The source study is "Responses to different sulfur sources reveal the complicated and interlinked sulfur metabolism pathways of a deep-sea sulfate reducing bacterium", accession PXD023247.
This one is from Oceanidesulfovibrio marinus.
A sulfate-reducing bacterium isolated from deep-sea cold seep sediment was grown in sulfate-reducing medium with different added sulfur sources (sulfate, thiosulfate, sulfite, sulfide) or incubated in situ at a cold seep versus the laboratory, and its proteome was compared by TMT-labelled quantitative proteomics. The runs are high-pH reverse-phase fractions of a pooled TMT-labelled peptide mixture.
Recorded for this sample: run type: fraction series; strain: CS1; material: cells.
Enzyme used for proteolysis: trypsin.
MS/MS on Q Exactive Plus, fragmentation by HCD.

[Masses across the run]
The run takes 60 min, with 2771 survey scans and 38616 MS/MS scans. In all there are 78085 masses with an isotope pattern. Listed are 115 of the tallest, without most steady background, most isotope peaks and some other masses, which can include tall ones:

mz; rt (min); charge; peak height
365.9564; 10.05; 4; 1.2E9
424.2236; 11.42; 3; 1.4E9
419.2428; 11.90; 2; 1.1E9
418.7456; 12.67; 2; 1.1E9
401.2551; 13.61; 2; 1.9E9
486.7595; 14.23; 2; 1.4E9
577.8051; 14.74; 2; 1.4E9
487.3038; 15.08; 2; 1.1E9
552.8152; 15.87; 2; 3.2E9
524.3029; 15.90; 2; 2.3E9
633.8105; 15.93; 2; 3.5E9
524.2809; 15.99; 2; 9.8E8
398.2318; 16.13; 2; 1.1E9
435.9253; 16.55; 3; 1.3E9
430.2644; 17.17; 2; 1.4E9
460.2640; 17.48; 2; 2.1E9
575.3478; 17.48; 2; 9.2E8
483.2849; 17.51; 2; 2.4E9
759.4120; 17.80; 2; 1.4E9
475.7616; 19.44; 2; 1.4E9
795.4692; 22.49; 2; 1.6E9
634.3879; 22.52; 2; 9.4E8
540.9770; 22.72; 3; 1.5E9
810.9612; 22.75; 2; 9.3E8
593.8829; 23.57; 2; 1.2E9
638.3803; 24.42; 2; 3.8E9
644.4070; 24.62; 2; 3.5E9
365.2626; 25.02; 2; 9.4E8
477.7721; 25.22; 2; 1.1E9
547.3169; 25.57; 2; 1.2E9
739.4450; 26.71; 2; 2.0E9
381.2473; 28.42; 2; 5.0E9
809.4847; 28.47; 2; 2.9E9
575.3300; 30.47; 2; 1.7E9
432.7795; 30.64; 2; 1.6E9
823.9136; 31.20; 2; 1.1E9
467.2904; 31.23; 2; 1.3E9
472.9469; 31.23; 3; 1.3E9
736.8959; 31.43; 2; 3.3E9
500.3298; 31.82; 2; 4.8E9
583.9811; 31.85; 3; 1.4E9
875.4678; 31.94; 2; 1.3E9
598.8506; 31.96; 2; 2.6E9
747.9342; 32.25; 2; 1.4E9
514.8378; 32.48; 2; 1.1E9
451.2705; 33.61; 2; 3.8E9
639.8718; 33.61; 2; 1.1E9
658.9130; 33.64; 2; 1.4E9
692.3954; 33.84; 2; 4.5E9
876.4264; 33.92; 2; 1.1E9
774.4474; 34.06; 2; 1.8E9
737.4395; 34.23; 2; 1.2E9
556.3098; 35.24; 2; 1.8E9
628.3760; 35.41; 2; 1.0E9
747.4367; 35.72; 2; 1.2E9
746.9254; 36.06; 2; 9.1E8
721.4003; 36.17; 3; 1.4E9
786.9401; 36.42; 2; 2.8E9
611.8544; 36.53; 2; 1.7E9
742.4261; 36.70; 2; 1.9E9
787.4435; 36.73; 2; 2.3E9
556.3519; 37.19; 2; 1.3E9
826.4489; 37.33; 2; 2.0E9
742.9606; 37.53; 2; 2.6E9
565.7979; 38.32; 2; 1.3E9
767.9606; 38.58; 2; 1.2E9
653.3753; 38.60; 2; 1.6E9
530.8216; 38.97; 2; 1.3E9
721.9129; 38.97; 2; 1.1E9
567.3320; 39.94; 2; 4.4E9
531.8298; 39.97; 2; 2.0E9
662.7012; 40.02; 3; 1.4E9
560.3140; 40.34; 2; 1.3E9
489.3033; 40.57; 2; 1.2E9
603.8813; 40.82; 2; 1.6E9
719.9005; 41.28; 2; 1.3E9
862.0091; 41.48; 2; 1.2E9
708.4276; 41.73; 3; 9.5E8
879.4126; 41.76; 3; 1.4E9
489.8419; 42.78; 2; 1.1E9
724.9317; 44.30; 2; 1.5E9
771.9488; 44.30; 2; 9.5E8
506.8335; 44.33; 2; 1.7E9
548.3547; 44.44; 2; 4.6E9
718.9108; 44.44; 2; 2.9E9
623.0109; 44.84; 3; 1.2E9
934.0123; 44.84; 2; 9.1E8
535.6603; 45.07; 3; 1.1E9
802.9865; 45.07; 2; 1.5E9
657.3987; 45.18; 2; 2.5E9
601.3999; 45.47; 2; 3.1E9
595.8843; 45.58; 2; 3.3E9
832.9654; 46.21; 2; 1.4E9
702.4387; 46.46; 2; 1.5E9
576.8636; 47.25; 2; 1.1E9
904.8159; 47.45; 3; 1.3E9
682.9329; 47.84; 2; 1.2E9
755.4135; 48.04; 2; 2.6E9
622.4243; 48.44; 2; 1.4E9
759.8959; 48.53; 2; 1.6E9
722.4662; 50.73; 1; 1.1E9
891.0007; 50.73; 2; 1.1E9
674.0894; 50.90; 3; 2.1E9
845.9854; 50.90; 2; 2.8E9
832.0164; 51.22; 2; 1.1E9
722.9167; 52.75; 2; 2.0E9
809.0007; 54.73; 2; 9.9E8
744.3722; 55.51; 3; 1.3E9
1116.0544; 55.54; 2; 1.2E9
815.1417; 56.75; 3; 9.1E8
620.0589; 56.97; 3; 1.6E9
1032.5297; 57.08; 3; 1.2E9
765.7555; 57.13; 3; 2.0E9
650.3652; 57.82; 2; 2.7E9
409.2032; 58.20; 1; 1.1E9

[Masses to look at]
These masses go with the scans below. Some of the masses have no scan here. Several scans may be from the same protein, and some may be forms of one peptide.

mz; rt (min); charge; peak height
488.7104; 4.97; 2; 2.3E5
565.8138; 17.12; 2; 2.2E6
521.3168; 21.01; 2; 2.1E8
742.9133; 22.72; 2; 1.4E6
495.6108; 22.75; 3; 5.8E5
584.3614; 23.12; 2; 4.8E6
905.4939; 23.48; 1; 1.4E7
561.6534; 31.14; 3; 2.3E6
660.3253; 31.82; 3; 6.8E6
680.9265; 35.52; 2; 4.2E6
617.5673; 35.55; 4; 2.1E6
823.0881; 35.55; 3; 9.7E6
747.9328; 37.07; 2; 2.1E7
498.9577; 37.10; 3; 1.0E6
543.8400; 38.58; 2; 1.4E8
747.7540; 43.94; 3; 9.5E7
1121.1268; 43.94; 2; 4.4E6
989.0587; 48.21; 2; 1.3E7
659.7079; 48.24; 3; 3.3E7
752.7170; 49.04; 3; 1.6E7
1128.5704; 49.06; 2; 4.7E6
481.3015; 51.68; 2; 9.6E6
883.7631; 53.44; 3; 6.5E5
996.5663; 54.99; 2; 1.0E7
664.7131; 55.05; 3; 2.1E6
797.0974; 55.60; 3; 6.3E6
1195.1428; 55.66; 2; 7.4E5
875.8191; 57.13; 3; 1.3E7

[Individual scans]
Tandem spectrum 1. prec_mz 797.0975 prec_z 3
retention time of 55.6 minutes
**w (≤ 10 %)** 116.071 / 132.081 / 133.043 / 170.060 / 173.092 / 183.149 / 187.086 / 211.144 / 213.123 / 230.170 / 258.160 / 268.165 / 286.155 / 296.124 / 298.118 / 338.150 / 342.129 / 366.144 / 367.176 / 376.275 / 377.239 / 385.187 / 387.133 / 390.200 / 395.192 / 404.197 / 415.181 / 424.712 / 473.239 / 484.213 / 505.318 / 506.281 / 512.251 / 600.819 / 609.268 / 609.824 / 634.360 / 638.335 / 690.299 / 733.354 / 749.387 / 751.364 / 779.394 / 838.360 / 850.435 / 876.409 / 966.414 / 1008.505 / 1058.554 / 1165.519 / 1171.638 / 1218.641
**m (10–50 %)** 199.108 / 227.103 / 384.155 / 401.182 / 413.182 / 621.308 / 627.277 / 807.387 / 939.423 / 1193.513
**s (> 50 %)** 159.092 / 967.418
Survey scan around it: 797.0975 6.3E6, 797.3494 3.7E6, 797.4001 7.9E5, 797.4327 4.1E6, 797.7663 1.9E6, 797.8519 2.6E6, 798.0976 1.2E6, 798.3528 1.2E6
Peak identities:
y(1) 376.28
y(2) 505.32
y(3) 634.36
y(4) 749.39
y(5) 850.44
y(7) 1008.51
y(9) 1218.64
y(9)(2+) 609.82
b(5) 751.36
b(8) 1058.55
b(9) 1171.64
y(9)-18(2+) 600.82
b(5)-18 733.35
cleaved tag 230.17
Top candidate: (tmt)-GFEMGPPLLPLGTTDEEK(tmt), probability 0.90
Source protein: Dihydrodipicolinate synthase family protein (E8L03_00905, A0ABX6NAF6)

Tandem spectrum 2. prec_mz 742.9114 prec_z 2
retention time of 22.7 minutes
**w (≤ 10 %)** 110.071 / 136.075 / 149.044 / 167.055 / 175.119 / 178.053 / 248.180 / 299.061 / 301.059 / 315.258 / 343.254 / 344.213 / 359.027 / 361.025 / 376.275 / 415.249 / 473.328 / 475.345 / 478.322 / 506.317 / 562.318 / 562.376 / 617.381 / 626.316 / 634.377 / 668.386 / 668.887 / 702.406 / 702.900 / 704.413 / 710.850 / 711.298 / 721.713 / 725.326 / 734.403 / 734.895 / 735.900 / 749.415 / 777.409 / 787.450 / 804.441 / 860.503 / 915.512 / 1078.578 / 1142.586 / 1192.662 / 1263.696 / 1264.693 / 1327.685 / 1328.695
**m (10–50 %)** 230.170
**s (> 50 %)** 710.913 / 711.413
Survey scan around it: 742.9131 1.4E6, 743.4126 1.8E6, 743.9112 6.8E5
Peak identities:
y(1) 376.28
y(4) 617.38
y(5) 704.41
b(1) 343.25
b(2) 506.32
b(3) 634.38
y(6)-64 787.45
y(7)-64 915.51
y(8)-64 1078.58
b(5)-64 804.44
a(1) 315.26
a(2) 478.32
parent-64(2+) 710.91
parent-17(2+) 734.40
Imm-Y 136.08
cleaved tag 230.17
parent-64(2+) iso1 711.41
Top candidate: (tmt)-LYQM(ox)SPSGK(tmt), probability 0.90
Source protein: Crp/Fnr family transcriptional regulator (DQK91_03905, A0A6P1ZN33)

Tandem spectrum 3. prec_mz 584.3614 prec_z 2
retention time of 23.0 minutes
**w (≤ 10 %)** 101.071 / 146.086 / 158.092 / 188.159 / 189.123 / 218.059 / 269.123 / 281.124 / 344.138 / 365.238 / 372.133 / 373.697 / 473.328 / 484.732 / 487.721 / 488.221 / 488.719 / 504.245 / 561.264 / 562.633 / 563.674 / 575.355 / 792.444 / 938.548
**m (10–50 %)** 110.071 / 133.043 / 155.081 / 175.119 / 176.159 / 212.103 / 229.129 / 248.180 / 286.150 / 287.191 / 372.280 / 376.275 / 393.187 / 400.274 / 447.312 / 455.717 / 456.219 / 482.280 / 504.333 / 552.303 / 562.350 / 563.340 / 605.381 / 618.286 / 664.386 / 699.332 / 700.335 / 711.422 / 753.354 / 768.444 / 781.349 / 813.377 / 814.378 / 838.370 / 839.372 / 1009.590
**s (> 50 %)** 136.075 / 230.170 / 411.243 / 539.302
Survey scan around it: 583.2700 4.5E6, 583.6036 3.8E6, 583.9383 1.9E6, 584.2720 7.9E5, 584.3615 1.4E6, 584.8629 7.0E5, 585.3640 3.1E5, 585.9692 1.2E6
Peak identities:
y(1) 376.28
y(2) 447.31
y(3) 504.33
y(4) 605.38
y(5) 768.44
b(1) 287.19
b(2) 400.27
b(3) 563.34
b(4) 664.39
b(6) 792.44
a(2) 372.28
parent-18(2+) 575.36
Imm-Y 136.08
cleaved tag 230.17
Top candidate: (tmt)-GIYTGAK(tmt), probability 0.99
Source protein: maltose alpha-D-glucosyltransferase (treS, A0A6P1ZK20)

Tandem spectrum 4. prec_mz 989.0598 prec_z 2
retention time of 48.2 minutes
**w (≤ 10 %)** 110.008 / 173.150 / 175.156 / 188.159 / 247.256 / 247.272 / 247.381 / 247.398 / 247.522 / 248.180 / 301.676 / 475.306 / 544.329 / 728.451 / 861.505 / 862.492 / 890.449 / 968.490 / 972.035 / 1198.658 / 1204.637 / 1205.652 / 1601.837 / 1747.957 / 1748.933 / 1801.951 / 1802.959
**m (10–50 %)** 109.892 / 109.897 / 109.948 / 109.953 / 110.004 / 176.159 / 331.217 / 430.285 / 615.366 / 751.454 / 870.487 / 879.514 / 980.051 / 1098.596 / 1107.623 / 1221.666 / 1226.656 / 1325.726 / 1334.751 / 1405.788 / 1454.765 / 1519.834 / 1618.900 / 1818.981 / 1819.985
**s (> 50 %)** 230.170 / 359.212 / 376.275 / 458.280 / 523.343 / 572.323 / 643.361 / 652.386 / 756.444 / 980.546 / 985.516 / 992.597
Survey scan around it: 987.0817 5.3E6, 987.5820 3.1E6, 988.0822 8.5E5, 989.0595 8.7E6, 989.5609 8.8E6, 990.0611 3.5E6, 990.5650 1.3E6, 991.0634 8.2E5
Peak identities:
y(1) 376.28
y(2) 523.34
y(3) 652.39
y(4) 751.45
y(5) 879.51
y(6) 992.60
y(7) 1107.62
y(8) 1221.67
y(9) 1334.75
y(10) 1405.79
y(11) 1519.83
y(12) 1618.90
b(1) 359.21
b(2) 458.28
b(3) 572.32
b(4) 643.36
b(5) 756.44
b(6) 870.49
b(7) 985.52
b(8) 1098.60
b(9) 1226.66
b(10) 1325.73
b(11) 1454.77
b(12) 1601.84
y(5)-18 861.51
y(5)-17 862.49
y(8)-17 1204.64
b(7)-17 968.49
a(1) 331.22
a(2) 430.29
a(3) 544.33
a(4) 615.37
a(5) 728.45
a(9) 1198.66
parent-18(2+) 980.05
parent-17(2+) 980.55
cleaved tag 230.17
Top candidate: (tmt)-EVNALNDLQVEFK(tmt), probability 0.99
Source protein: NADPH-dependent glutamate synthase (gltA, A0ABX6NG49)

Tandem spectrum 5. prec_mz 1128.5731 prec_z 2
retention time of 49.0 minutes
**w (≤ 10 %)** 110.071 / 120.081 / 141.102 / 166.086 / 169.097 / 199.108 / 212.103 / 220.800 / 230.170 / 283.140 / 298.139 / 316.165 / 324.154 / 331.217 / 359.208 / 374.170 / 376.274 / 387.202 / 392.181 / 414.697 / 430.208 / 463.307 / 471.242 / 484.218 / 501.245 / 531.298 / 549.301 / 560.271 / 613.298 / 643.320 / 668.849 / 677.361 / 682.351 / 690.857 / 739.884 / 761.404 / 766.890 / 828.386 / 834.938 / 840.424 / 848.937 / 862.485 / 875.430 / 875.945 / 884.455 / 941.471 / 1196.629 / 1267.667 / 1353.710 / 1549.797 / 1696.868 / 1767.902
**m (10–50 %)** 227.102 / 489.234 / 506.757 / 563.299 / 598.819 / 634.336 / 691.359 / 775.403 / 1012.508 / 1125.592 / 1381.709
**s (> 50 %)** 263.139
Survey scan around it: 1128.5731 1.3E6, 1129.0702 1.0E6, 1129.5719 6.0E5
Peak identities:
y(1) 166.09
y(2) 263.14
y(3) 392.18
y(4) 489.23
y(5) 560.27
y(8) 875.43
b(1) 331.22
b(3) 531.30
b(5) 828.39
b(6) 941.47
b(7) 1012.51
b(8) 1125.59
b(9) 1196.63
b(9)(2+) 598.82
b(10) 1267.67
b(10)(2+) 634.34
b(11) 1381.71
b(11)(2+) 691.36
b(12)(2+) 739.88
b(13) 1549.80
b(13)(2+) 775.40
b(14) 1696.87
b(14)(2+) 848.94
b(15) 1767.90
b(15)(2+) 884.46
y(3)-18 374.17
b(11)-18(2+) 682.35
b(13)-17(2+) 766.89
b(14)-17(2+) 840.42
b(15)-17(2+) 875.95
a(11) 1353.71
internal PA-28 141.10
internal PA 169.10
internal PE-28 199.11
internal NP 212.10
internal PE 227.10
internal ANP 283.14
internal APE 298.14
internal PAF 316.17
internal PEP 324.15
internal PAFA 387.20
internal NPAF 430.21
internal PAFAPE 613.30
Imm-H 110.07
Imm-F 120.08
cleaved tag 230.17
Top candidate: (tmt)-TAEC(cam)HLAIAANPAFAPEPF, probability 0.99
Source protein: maltose alpha-D-glucosyltransferase (treS, A0A6P1ZK20)

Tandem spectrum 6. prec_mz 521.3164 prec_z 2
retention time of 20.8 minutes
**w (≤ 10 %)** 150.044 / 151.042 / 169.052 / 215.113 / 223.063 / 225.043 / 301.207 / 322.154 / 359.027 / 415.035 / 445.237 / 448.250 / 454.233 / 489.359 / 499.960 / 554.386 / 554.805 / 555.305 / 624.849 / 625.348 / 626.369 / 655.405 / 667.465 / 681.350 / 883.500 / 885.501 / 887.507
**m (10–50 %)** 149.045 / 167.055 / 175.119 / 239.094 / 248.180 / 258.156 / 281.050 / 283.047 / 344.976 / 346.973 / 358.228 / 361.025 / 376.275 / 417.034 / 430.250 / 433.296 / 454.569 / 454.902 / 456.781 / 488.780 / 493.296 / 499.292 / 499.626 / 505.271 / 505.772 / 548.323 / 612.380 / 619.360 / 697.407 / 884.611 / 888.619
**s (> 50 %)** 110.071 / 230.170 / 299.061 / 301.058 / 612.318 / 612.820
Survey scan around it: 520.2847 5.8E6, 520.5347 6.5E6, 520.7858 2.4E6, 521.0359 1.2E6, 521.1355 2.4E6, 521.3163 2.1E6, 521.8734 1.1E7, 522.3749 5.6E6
Peak identities:
y(1) 175.12
y(6) 612.38
b(1) 301.21
b(2) 430.25
b(4) 626.37
b(5) 697.41
y(2)-17 215.11
cleaved tag 230.17
Top candidate: (tmt)-AEPVAIGR, probability 0.90
Source protein: NADPH-dependent glutamate synthase (gltA, A0ABX6NG49)

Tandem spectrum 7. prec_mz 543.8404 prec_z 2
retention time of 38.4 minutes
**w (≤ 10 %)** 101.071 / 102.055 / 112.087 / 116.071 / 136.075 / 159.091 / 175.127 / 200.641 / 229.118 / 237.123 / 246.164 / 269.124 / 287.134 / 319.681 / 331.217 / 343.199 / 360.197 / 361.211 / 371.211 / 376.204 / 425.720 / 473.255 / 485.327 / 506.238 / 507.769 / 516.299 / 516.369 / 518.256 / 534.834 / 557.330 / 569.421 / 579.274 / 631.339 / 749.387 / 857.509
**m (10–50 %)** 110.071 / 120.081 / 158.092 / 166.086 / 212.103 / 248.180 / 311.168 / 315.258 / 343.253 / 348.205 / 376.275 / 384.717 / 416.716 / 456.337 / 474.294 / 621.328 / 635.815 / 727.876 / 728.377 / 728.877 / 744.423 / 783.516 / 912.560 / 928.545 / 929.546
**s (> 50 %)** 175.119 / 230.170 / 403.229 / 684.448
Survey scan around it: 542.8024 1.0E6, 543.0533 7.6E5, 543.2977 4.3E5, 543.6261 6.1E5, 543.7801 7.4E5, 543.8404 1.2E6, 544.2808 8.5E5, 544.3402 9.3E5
Peak identities:
y(1) 175.12
y(3) 403.23
y(4) 518.26
y(5) 631.34
y(6) 744.42
b(1) 343.25
b(2) 456.34
b(3) 569.42
b(4) 684.45
b(5) 783.52
b(6) 912.56
y(1)-17 158.09
y(2)-17 287.13
a(1) 315.26
parent-18(2+) 534.83
internal ID 229.12
Imm-E 102.06
Imm-R-17 112.09
cleaved tag 230.17
Top candidate: (tmt)-ILIDVER, probability 0.99
Source protein: maltose alpha-D-glucosyltransferase (treS, A0A6P1ZK20)

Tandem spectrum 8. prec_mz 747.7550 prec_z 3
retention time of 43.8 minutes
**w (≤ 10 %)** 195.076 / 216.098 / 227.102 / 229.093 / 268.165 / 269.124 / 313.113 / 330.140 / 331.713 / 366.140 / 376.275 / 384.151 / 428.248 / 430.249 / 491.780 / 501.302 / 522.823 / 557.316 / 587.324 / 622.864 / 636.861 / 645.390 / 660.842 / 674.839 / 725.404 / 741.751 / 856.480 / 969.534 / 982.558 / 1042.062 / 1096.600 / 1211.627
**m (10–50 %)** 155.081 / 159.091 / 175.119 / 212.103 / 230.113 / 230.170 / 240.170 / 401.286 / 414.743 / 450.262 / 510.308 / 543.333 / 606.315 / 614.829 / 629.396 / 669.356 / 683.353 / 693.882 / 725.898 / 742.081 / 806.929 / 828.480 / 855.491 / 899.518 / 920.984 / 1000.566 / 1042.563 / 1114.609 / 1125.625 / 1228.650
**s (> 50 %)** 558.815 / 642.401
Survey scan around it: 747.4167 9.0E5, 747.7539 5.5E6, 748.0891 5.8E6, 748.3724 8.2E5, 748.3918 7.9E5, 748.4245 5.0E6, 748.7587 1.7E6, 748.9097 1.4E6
Peak identities:
y(1) 175.12
y(3) 401.29
y(5) 629.40
y(7) 855.49
y(7)(2+) 428.25
y(8) 969.53
y(10) 1125.63
b(3)(2+) 331.71
b(6)(2+) 501.30
b(7)(2+) 558.82
b(8)(2+) 587.32
b(9)(2+) 636.86
b(10)(2+) 693.88
b(12)(2+) 806.93
b(14)(2+) 920.98
b(3)-17 645.39
parent-18(3+) 741.75
parent-17(3+) 742.08
cleaved tag 230.17
Top candidate: (tmt)-LYRPIEDGVNPEVELLR, probability 0.99
Source protein: maltose alpha-D-glucosyltransferase (treS, A0A6P1ZK20)

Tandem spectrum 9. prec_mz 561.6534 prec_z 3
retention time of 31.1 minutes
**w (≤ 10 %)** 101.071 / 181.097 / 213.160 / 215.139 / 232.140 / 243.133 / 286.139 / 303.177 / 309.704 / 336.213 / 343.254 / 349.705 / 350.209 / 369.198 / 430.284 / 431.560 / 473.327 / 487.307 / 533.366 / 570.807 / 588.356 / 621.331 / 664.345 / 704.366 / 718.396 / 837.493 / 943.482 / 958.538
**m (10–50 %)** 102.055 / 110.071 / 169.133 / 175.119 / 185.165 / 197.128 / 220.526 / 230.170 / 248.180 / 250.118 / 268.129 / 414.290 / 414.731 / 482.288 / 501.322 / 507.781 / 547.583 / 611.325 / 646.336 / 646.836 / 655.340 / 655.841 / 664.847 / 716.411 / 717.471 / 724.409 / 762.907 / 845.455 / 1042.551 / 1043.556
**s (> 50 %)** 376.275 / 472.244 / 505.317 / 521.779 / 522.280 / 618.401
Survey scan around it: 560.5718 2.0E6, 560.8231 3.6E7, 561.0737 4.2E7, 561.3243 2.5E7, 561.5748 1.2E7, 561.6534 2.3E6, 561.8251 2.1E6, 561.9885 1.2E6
Peak identities:
y(1) 175.12
y(2) 232.14
y(3) 369.20
y(5) 611.33
y(6) 724.41
y(7) 837.49
b(2) 430.28
b(3) 501.32
b(4) 588.36
b(5) 716.41
b(6) 845.46
b(7) 958.54
a(3) 473.33
Imm-Q 101.07
Imm-E 102.06
Imm-H 110.07
cleaved tag 230.17
Top candidate: (tmt)-SLASQELIEIHGR at M+1, probability 0.98
Source protein: Crp/Fnr family transcriptional regulator (DQK91_03905, A0A6P1ZN33)

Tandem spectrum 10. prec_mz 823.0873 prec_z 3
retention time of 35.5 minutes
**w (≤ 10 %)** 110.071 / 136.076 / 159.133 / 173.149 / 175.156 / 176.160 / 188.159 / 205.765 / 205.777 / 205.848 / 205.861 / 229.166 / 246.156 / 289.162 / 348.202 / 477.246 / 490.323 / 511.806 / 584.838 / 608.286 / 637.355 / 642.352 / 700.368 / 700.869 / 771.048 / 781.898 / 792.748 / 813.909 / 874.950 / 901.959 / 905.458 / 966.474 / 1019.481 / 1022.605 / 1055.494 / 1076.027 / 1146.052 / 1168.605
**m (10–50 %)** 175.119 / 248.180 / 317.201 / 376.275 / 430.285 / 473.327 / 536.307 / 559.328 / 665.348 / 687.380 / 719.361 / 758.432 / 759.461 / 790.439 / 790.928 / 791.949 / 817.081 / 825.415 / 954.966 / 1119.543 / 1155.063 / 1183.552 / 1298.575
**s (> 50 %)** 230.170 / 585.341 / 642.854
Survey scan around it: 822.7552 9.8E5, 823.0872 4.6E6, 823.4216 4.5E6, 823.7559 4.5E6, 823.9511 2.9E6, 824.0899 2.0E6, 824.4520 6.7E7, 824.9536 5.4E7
Peak identities:
y(1) 376.28
y(2) 536.31
y(3) 665.35
y(4) 1022.61
y(4)(2+) 511.81
y(5)(2+) 585.34
y(6)(2+) 642.85
y(7)(2+) 700.37
y(8)(2+) 781.90
y(9)(2+) 825.42
y(10)(2+) 874.95
y(11)(2+) 954.97
y(12)(2+) 1019.48
y(13)(2+) 1076.03
b(1) 317.20
b(2) 430.29
b(3) 559.33
b(4) 719.36
b(6) 905.46
b(8) 1183.55
b(9) 1298.58
b(11)(2+) 901.96
b(12)(2+) 966.47
parent-18(3+) 817.08
Imm-Y 136.08
cleaved tag 230.17
y(7)(2+) iso1 700.87
Top candidate: (tmt)-SLEC(cam)VSYDDFK(tmt)EC(cam)K(tmt), probability 0.99
Source protein: NADPH-dependent glutamate synthase (gltA, A0ABX6NG49)

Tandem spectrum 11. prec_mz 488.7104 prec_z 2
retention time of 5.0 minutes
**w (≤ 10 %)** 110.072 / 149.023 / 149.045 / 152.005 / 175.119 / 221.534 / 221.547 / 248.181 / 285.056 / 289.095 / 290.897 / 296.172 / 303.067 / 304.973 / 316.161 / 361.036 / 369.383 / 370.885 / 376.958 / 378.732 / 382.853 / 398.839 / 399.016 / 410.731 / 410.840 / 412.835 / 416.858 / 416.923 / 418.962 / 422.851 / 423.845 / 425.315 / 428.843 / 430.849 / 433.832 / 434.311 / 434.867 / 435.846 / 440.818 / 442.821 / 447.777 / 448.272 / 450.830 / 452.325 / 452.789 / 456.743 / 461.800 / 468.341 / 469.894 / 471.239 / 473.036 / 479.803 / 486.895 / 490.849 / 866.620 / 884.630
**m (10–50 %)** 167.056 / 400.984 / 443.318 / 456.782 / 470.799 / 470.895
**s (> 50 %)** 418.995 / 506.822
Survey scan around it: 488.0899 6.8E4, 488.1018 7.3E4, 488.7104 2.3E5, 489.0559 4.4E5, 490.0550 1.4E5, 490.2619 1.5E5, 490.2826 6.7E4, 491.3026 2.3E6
Peak identities: nothing assigned
Top candidate: no confident match

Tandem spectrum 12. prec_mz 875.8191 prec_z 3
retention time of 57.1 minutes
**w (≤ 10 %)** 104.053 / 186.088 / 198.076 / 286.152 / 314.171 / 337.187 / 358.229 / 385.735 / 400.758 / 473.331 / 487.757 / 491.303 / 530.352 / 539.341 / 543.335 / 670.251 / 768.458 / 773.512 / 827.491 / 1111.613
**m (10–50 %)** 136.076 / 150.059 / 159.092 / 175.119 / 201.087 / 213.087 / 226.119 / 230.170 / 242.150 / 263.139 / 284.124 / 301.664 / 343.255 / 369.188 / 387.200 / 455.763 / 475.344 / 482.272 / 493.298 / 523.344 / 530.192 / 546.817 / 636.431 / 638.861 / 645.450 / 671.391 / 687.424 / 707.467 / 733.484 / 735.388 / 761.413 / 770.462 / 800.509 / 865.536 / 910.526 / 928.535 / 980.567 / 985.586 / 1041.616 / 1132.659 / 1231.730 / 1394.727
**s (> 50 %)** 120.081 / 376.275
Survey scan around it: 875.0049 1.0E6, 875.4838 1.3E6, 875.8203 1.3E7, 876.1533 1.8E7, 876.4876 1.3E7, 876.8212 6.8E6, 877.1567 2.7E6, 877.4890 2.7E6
Peak identities:
y(1) 376.28
y(2) 523.34
y(3) 636.43
y(4) 707.47
y(6) 865.54
y(7) 980.57
y(8) 1111.61
y(11) 1394.73
b(5) 687.42
b(6) 800.51
b(8) 985.59
b(9) 1132.66
b(10) 1231.73
y(7)-17(2+) 482.27
internal QG 186.09
internal PD 213.09
internal LQ 242.15
internal PDA 284.12
internal PDAMD 530.19
Imm-M 104.05
Imm-F 120.08
cleaved tag 230.17
Top candidate: (tmt)-TSLGVLQGFVPDAMDGTALFK(tmt), probability 0.99
Source protein: maltose alpha-D-glucosyltransferase (treS, A0A6P1ZK20)

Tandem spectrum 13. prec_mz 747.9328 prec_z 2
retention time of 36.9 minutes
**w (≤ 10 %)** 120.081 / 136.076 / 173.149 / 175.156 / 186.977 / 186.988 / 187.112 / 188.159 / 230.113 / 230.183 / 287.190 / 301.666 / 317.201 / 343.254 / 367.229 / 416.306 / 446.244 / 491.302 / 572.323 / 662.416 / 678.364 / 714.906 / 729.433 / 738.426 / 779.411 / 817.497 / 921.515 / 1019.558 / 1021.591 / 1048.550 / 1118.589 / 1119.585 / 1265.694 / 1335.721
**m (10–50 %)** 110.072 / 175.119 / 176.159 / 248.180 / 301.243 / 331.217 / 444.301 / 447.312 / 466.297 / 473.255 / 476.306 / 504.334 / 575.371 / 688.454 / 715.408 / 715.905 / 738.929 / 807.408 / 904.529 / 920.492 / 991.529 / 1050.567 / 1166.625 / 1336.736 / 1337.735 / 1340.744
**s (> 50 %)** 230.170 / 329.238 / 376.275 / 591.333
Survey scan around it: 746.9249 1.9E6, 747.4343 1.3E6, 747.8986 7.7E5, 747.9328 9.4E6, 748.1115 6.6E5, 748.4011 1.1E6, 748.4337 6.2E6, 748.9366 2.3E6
Peak identities:
y(1) 376.28
y(2) 447.31
y(3) 504.33
y(4) 575.37
y(5) 688.45
y(6) 817.50
y(7) 904.53
y(8) 1019.56
y(9) 1166.63
b(1) 329.24
b(2) 476.31
b(3) 591.33
b(4) 678.36
b(5) 807.41
b(6) 920.49
b(7) 991.53
b(8) 1048.55
b(9) 1119.59
a(1) 301.24
a(5) 779.41
parent-18(2+) 738.93
Imm-F 120.08
cleaved tag 230.17
Top candidate: (tmt)-VFDSELAGAK(tmt), probability 0.99
Source protein: Glycosyltransferase family 2 protein (E8L03_04730, A0ABX6NDY6)

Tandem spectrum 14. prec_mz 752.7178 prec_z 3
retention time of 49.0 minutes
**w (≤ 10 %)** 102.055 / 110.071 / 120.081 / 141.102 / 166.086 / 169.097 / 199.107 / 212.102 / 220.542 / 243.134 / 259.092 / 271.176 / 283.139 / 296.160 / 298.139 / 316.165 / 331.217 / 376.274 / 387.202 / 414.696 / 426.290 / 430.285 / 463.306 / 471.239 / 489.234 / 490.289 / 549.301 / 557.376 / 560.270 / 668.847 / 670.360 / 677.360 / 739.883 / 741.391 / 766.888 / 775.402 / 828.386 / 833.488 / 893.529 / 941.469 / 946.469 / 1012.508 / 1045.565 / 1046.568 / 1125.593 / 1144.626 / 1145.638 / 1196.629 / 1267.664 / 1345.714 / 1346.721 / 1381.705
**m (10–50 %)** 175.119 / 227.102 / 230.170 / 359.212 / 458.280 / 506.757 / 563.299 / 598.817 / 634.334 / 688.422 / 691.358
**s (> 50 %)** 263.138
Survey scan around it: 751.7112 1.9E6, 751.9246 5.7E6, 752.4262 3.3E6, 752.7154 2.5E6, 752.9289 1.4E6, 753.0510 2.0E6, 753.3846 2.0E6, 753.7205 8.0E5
The same neutral mass as scan 5, at another charge and at about the same time. Shared peaks include scan 5's b(11), b(11)(2+), b(12)(2+), b(13)(2+), y(1), y(2), y(4) and y(5).
Peak identities:
y(1) 166.09
y(2) 263.14
y(4) 489.23
y(5) 560.27
b(1) 331.22
b(5) 828.39
b(5)(2+) 414.70
b(6) 941.47
b(6)(2+) 471.24
b(7) 1012.51
b(7)(2+) 506.76
b(8) 1125.59
b(8)(2+) 563.30
b(9) 1196.63
b(9)(2+) 598.82
b(10) 1267.66
b(10)(2+) 634.33
b(11) 1381.71
b(11)(2+) 691.36
b(12)(2+) 739.88
b(13)(2+) 775.40
b(13)-17(2+) 766.89
internal PA-28 141.10
internal PA 169.10
internal PE-28 199.11
internal NP 212.10
internal PE 227.10
internal ANP 283.14
internal APE 298.14
internal PAF 316.17
internal PAFA 387.20
Imm-E 102.06
Imm-H 110.07
Imm-F 120.08
cleaved tag 230.17
Top candidate: (tmt)-TAEC(cam)HLAIAANPAFAPEPF, probability 0.99
Source protein: maltose alpha-D-glucosyltransferase (treS, A0A6P1ZK20)

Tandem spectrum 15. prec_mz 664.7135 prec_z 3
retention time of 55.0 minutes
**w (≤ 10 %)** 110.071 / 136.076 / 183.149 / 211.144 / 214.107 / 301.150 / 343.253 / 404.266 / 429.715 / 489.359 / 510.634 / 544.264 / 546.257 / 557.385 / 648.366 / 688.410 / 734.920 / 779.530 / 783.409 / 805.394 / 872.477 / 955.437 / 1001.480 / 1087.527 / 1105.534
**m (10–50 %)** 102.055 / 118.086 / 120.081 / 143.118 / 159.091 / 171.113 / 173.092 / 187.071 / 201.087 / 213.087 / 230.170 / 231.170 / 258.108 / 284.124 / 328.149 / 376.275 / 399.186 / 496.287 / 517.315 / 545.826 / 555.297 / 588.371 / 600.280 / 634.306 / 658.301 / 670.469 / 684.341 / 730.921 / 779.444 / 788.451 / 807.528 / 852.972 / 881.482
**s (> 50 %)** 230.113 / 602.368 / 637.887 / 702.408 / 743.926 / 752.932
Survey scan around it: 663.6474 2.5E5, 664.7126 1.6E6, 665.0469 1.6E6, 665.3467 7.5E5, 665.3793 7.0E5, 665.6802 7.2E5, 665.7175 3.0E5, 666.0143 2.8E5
Peak identities:
y(1) 118.09
y(2) 231.17
b(1) 343.25
b(3) 557.39
b(4) 670.47
b(5) 807.53
b(5)(2+) 404.27
b(7)(2+) 517.32
b(8)(2+) 545.83
b(9)(2+) 602.37
b(10)(2+) 637.89
b(11)(2+) 702.41
b(12)(2+) 752.93
b(13)(2+) 788.45
b(14)(2+) 852.97
b(15)(2+) 881.48
b(12)-18(2+) 743.93
b(13)-18(2+) 779.44
b(15)-18(2+) 872.48
a(5) 779.53
internal GL-28 143.12
internal GL 171.11
internal TA 173.09
internal EG 187.07
internal AE 201.09
internal AEG 258.11
internal PEG 284.12
Imm-E 102.06
Imm-H 110.07
cleaved tag 230.17
Top candidate: (tmt)-ITLLHPEGLAETAEGLV, probability 0.99
Source protein: Crp/Fnr family transcriptional regulator (DQK91_03905, A0A6P1ZN33)

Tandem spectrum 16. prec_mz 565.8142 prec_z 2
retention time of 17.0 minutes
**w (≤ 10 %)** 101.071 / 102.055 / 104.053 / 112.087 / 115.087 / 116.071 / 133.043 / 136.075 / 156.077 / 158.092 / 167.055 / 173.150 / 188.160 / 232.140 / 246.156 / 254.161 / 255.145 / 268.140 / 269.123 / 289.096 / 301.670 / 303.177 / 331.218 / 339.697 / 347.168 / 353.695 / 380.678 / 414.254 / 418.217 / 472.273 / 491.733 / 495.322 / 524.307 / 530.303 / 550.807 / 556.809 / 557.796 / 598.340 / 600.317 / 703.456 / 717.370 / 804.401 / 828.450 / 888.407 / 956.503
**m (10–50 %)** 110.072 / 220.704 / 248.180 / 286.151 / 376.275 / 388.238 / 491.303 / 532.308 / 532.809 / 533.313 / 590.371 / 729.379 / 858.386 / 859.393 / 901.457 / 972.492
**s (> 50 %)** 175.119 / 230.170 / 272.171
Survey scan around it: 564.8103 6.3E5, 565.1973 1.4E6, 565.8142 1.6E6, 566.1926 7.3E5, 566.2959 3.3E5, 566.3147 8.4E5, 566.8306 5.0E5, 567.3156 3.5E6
Peak identities:
y(1) 175.12
y(2) 303.18
y(6) 717.37
y(7) 804.40
b(2) 414.25
b(4) 598.34
b(5) 729.38
b(6) 828.45
b(7) 956.50
y(1)-17 158.09
y(2)-17 286.15
parent-18(2+) 556.81
Imm-Q 101.07
Imm-M 104.05
Imm-R-17 112.09
cleaved tag 230.17
Top candidate: (tmt)-PSPSMVQR, probability 0.99
Source protein: Dihydrodipicolinate synthase family protein (E8L03_00905, A0ABX6NAF6)

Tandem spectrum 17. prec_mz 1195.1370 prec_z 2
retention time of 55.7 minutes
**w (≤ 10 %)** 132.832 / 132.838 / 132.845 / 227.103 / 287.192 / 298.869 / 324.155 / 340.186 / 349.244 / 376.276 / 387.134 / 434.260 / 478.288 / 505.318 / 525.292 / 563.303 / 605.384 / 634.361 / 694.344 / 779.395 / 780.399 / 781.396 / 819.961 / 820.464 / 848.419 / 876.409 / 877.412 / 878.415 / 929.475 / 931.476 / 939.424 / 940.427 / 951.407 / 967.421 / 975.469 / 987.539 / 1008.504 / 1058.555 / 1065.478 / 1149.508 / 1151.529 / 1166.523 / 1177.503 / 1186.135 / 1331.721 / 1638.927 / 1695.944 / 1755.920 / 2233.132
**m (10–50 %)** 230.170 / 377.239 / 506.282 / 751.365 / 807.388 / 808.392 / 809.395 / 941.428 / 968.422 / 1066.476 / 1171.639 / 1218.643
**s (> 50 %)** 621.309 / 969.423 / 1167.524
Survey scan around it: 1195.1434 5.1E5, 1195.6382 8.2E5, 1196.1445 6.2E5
The same neutral mass as scan 1, at another charge and at about the same time. Recurring here: scan 1's b(5), b(8), b(9), y(1), y(2), y(3), y(7) and y(9).
Peak identities:
y(1) 376.28
y(2) 505.32
y(3) 634.36
y(7) 1008.50
y(9) 1218.64
y(10) 1331.72
y(13) 1638.93
y(13)(2+) 819.96
y(14) 1695.94
b(1) 287.19
b(2) 434.26
b(3) 563.30
b(4) 694.34
b(5) 751.37
b(6) 848.42
b(8) 1058.56
b(9) 1171.64
b(15) 1755.92
parent-18(2+) 1186.14
cleaved tag 230.17
y(13)(2+) iso1 820.46
Top candidate: (tmt)-GFEMGPPLLPLGTTDEEK(tmt), probability 0.99
Source protein: Dihydrodipicolinate synthase family protein (E8L03_00905, A0ABX6NAF6)

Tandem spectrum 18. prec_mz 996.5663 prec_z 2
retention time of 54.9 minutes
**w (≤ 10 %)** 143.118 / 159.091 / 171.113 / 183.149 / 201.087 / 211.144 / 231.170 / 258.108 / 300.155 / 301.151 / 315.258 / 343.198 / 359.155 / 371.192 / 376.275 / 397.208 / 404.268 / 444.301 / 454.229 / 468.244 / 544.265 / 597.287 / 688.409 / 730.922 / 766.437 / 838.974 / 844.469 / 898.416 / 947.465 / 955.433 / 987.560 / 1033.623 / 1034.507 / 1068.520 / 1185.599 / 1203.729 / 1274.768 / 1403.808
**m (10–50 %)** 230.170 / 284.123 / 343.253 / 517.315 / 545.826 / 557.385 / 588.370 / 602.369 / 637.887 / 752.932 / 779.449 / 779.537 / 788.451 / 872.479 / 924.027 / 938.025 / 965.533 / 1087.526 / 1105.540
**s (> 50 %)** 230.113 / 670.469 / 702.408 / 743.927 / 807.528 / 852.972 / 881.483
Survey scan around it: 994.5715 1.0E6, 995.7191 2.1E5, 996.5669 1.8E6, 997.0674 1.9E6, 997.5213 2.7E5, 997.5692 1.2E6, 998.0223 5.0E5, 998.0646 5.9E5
The same neutral mass as scan 15, at another charge and at about the same time. The peaks in common include scan 15's b(9)(2+), b(10)(2+), b(11)(2+), b(12)(2+), b(13)(2+), b(14)(2+), b(15)(2+) and y(2).
Peak identities:
y(2) 231.17
y(12) 1185.60
b(1) 343.25
b(2) 444.30
b(3) 557.39
b(4) 670.47
b(5) 807.53
b(7) 1033.62
b(8)(2+) 545.83
b(9) 1203.73
b(9)(2+) 602.37
b(10) 1274.77
b(10)(2+) 637.89
b(11) 1403.81
b(11)(2+) 702.41
b(12)(2+) 752.93
b(13)(2+) 788.45
b(14)(2+) 852.97
b(15)(2+) 881.48
b(16)(2+) 938.03
b(12)-18(2+) 743.93
b(13)-18(2+) 779.45
b(15)-18(2+) 872.48
a(1) 315.26
a(5) 779.54
parent-18(2+) 987.56
internal GL-28 143.12
internal GL 171.11
internal AE 201.09
internal AEG 258.11
internal PEG 284.12
internal EGL 300.16
internal TAEG 359.16
internal EGLA 371.19
internal PEGL 397.21
internal PEGLA 468.24
internal PEGLAE 597.29
cleaved tag 230.17
Top candidate: (tmt)-ITLLHPEGLAETAEGLV, probability 0.99
Source protein: Crp/Fnr family transcriptional regulator (DQK91_03905, A0A6P1ZN33)

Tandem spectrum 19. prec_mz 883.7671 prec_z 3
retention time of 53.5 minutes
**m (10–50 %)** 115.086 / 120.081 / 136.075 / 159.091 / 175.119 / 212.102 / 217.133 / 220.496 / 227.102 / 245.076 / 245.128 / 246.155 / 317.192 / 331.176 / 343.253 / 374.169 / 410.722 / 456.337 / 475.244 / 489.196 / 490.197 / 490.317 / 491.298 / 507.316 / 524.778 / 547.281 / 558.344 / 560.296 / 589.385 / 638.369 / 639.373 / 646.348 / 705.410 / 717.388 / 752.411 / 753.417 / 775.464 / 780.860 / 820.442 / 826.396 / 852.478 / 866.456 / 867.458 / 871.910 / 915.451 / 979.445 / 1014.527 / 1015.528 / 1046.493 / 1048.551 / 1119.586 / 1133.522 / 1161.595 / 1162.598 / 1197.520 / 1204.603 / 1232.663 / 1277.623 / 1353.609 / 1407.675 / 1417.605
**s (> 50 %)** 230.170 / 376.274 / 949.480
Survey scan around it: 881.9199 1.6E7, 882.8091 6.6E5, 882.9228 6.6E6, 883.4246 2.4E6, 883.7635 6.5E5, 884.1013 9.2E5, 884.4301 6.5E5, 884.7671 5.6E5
Peak identities:
y(1) 175.12
y(2) 246.16
y(3) 317.19
y(5) 547.28
y(6) 646.35
y(7) 717.39
y(9) 979.45
y(11) 1197.52
y(13) 1417.61
b(1) 343.25
b(3) 558.34
b(4) 705.41
b(5) 820.44
b(6) 949.48
b(7) 1048.55
b(8) 1119.59
b(9) 1232.66
y(9)-64 915.45
y(10)-64 1046.49
y(11)-64 1133.52
y(13)-64 1353.61
Imm-F 120.08
Imm-Y 136.08
cleaved tag 230.17
Top candidate: (tmt)-ITNFDEVALGYSMDM(ox)AVTEAAR, probability 0.90 or (tmt)-ITNFDEVALGYSM(ox)DMAVTEAAR, probability 0.05
Localization is not certain.
Source protein: NADPH-dependent glutamate synthase (gltA, A0ABX6NG49)

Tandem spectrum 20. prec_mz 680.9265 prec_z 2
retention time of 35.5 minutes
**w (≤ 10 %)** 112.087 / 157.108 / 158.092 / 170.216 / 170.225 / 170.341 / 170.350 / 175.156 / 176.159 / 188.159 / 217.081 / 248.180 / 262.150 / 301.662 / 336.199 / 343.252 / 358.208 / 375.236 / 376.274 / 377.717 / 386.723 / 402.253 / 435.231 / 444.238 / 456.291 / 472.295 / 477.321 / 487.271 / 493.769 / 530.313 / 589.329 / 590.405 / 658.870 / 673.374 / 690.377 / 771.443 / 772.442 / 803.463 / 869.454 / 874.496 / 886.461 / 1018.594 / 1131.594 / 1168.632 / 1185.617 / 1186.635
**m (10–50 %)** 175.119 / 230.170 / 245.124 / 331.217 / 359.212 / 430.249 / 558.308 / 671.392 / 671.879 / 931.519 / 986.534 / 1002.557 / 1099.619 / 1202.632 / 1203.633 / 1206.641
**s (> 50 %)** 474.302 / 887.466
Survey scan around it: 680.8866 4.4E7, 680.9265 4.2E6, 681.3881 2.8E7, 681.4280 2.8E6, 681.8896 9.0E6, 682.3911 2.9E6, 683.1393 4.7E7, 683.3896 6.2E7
Peak identities:
y(1) 376.27
y(2) 477.32
y(3) 590.41
y(7) 1018.59
b(1) 343.25
b(2) 472.30
b(5) 771.44
cleaved tag 230.17
Top candidate: (tmt)-LEEAVITK(tmt), probability 0.75 or (tmt)-LESNK(tmt)RR, probability 0.10
The evidence is split between these peptides.
Source protein: maltose alpha-D-glucosyltransferase (treS, A0A6P1ZK20), if the peptide is right
Another precursor seems to contribute: (tmt)-EAGALTDVLSR [z=2] - y(1) 175.12, y(2) 262.15, y(3) 375.24, b(2) 430.25, y(4) 474.30, b(3) 487.27, b(4) 558.31, y(5) 589.33, b(5) 671.39, y(6) 690.38, b(6) 772.44, y(7) 803.46, y(8) 874.50, b(7) 887.47, y(9) 931.52, b(8) 986.53, y(10) 1002.56, b(9) 1099.62

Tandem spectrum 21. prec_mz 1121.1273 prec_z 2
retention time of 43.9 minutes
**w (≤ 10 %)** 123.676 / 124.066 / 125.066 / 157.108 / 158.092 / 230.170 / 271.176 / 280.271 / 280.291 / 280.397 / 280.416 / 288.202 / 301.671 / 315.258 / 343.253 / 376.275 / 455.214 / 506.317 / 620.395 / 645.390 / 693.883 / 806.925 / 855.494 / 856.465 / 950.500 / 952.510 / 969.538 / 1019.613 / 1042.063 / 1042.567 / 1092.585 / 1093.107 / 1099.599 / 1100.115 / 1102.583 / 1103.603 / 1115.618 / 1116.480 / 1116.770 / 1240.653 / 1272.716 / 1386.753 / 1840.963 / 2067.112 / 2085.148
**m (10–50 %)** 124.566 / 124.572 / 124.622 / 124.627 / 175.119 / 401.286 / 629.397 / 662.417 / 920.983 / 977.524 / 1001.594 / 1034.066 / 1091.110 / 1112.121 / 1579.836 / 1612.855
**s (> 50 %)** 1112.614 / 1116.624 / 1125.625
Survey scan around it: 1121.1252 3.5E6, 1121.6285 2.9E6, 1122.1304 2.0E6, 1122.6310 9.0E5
The same neutral mass as scan 8, in a different charge state and at about the same time. Shared peaks include scan 8's b(12)(2+), b(14)(2+), y(1), y(3), y(5), y(7), y(8) and y(10).
Peak identities:
y(1) 175.12
y(2) 288.20
y(3) 401.29
y(5) 629.40
y(7) 855.49
y(8) 969.54
y(10) 1125.63
y(11) 1240.65
y(14) 1579.84
b(1) 343.25
b(2) 506.32
b(3) 662.42
b(6) 1001.59
b(7) 1116.62
b(9) 1272.72
b(10) 1386.75
b(10)(2+) 693.88
b(12) 1612.86
b(12)(2+) 806.93
b(13)(2+) 856.47
b(14) 1840.96
b(14)(2+) 920.98
b(15)(2+) 977.52
b(16) 2067.11
b(16)(2+) 1034.07
y(1)-18 157.11
y(1)-17 158.09
y(2)-17 271.18
y(8)-17 952.51
b(3)-17 645.39
b(7)-17 1099.60
a(1) 315.26
parent-18(2+) 1112.12
parent-17(2+) 1112.61
internal PIED 455.21
cleaved tag 230.17
Top candidate: (tmt)-LYRPIEDGVNPEVELLR, probability 0.99
Source protein: maltose alpha-D-glucosyltransferase (treS, A0A6P1ZK20)

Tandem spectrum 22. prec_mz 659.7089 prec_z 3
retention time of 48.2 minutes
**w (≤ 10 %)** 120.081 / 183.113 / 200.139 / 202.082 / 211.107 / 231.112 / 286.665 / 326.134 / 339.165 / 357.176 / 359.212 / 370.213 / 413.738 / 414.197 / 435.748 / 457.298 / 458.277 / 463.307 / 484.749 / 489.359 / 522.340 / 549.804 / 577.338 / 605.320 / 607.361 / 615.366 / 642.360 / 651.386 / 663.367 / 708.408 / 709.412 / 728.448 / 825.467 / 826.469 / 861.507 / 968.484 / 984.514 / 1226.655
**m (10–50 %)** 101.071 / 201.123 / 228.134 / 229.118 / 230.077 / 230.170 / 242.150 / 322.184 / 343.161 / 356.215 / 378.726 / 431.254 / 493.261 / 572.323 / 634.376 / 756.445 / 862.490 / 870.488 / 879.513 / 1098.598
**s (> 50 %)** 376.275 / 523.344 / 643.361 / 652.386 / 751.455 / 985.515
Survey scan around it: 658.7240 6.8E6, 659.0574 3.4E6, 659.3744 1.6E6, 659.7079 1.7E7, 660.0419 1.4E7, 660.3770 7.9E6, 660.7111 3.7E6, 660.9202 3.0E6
The same neutral mass as scan 4, at another charge and at about the same time. The peaks in common include scan 4's b(7), b(8), b(9), y(1), y(2), y(3), y(4) and y(5).
Peak identities:
y(1) 376.28
y(2) 523.34
y(3) 652.39
y(4) 751.46
y(5) 879.51
b(1) 359.21
b(2) 458.28
b(3) 572.32
b(4) 643.36
b(5) 756.45
b(6) 870.49
b(7) 985.52
b(8) 1098.60
b(9) 1226.66
y(3)-18 634.38
y(5)-18 861.51
y(5)-17 862.49
y(5)-18(2+) 431.25
b(7)-17 968.48
a(4) 615.37
a(5) 728.45
internal LN-28 200.14
internal DL-28 201.12
internal ND-28 202.08
internal LN 228.13
internal DL 229.12
internal ND 230.08
internal LQ 242.15
internal LND 343.16
internal DLQ 357.18
internal ALND 414.20
Imm-Q 101.07
Imm-F 120.08
cleaved tag 230.17
Top candidate: (tmt)-EVNALNDLQVEFK(tmt), probability 0.99
Source protein: NADPH-dependent glutamate synthase (gltA, A0ABX6NG49)

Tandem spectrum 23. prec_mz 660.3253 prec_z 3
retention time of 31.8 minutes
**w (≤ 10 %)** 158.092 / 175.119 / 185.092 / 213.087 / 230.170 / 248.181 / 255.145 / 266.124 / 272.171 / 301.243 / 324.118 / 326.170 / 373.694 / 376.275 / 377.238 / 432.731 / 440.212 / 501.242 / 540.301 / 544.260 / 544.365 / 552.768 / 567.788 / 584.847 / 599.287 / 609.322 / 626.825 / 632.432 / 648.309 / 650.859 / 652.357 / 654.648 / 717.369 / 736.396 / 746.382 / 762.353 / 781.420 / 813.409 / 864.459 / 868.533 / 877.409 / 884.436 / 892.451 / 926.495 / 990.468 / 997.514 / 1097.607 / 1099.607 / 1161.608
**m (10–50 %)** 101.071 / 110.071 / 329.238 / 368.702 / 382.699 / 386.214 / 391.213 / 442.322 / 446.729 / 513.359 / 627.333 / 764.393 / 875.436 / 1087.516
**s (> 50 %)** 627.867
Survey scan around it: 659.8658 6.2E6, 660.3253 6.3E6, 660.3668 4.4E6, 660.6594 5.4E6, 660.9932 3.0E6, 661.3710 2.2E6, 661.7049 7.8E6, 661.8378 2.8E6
Peak identities:
y(1) 175.12
y(2) 272.17
y(3) 386.21
y(4) 501.24
y(5) 648.31
y(6) 762.35
y(7) 875.44
y(8) 990.47
y(9) 1087.52
y(9)(2+) 544.26
b(1) 377.24
b(2) 540.30
b(3) 627.33
b(4) 764.39
b(4)(2+) 382.70
b(5) 892.45
b(5)(2+) 446.73
b(7)(2+) 552.77
y(1)-17 158.09
y(2)-17 255.15
y(10)-18(2+) 599.29
b(4)-18 746.38
b(4)-18(2+) 373.69
a(4) 736.40
a(5) 864.46
parent-17(3+) 654.65
internal PD-28 185.09
internal PD 213.09
internal HQ 266.12
internal PDL 326.17
internal PDLN 440.21
Imm-Q 101.07
Imm-H 110.07
cleaved tag 230.17
Top candidate: (tmt)-FYSHQPDLNFDNPR, probability 0.99
Source protein: maltose alpha-D-glucosyltransferase (treS, A0A6P1ZK20)

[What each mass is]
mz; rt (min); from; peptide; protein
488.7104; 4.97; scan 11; not assigned; -
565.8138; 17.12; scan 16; (tmt)-PSPSMVQR; Dihydrodipicolinate synthase family protein (A0ABX6NAF6)
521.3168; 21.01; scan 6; (tmt)-AEPVAIGR; gltA
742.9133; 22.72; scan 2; (tmt)-LYQM(ox)SPSGK(tmt); Crp/Fnr family transcriptional regulator (A0A6P1ZN33)
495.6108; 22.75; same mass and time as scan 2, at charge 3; (tmt)-LYQM(ox)SPSGK(tmt); Crp/Fnr family transcriptional regulator (A0A6P1ZN33)
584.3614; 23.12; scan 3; (tmt)-GIYTGAK(tmt); treS
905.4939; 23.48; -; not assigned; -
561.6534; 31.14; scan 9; (tmt)-SLASQELIEIHGR at M+1; Crp/Fnr family transcriptional regulator (A0A6P1ZN33)
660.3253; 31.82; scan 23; (tmt)-FYSHQPDLNFDNPR; treS
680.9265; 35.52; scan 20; (tmt)-LEEAVITK(tmt) (uncertain); treS, if the peptide is right
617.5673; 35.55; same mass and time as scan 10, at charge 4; (tmt)-SLEC(cam)VSYDDFK(tmt)EC(cam)K(tmt); gltA
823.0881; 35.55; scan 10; (tmt)-SLEC(cam)VSYDDFK(tmt)EC(cam)K(tmt); gltA
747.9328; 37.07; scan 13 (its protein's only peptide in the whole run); (tmt)-VFDSELAGAK(tmt); Glycosyltransferase family 2 protein (A0ABX6NDY6) (rests on one peptide)
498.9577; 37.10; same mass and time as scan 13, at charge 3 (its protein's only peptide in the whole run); (tmt)-VFDSELAGAK(tmt); Glycosyltransferase family 2 protein (A0ABX6NDY6) (rests on one peptide)
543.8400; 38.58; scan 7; (tmt)-ILIDVER; treS
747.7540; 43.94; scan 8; (tmt)-LYRPIEDGVNPEVELLR; treS
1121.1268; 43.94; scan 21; (tmt)-LYRPIEDGVNPEVELLR; treS
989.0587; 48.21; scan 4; (tmt)-EVNALNDLQVEFK(tmt); gltA
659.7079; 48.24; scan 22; (tmt)-EVNALNDLQVEFK(tmt); gltA
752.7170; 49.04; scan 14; (tmt)-TAEC(cam)HLAIAANPAFAPEPF; treS
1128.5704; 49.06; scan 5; (tmt)-TAEC(cam)HLAIAANPAFAPEPF; treS
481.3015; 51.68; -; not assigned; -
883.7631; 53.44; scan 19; (tmt)-ITNFDEVALGYSMDM(ox)AVTEAAR (site uncertain); gltA
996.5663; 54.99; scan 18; (tmt)-ITLLHPEGLAETAEGLV; Crp/Fnr family transcriptional regulator (A0A6P1ZN33)
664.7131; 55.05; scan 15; (tmt)-ITLLHPEGLAETAEGLV; Crp/Fnr family transcriptional regulator (A0A6P1ZN33)
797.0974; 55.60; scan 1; (tmt)-GFEMGPPLLPLGTTDEEK(tmt); Dihydrodipicolinate synthase family protein (A0ABX6NAF6)
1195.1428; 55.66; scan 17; (tmt)-GFEMGPPLLPLGTTDEEK(tmt); Dihydrodipicolinate synthase family protein (A0ABX6NAF6)
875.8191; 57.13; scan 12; (tmt)-TSLGVLQGFVPDAMDGTALFK(tmt); treS

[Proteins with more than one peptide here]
- Scans 1, 16 and 17: 2 peptides of Dihydrodipicolinate synthase family protein (E8L03_00905, A0ABX6NAF6). These scans cover residues 112-119 and 264-281 of its 305 residues.
- Scans 2, 9, 15 and 18: 3 peptides of Crp/Fnr family transcriptional regulator (DQK91_03905, A0A6P1ZN33). These scans cover residues 70-78, 215-227 and 229-245 of its 245 residues.
- Scans 3, 5, 7, 8, 12, 14, 21 and 23: 6 peptides of maltose alpha-D-glucosyltransferase (treS, A0A6P1ZK20). These scans cover residues 174-187, 747-763, 791-811, 869-887, 1073-1079 and 1103-1109 of its 1110 residues. Scan 20 may belong here too.
- Scans 4, 6, 10, 19 and 22: 4 peptides of NADPH-dependent glutamate synthase (gltA, A0ABX6NG49). These scans cover residues 264-277, 307-328, 396-403 and 490-502 of its 757 residues.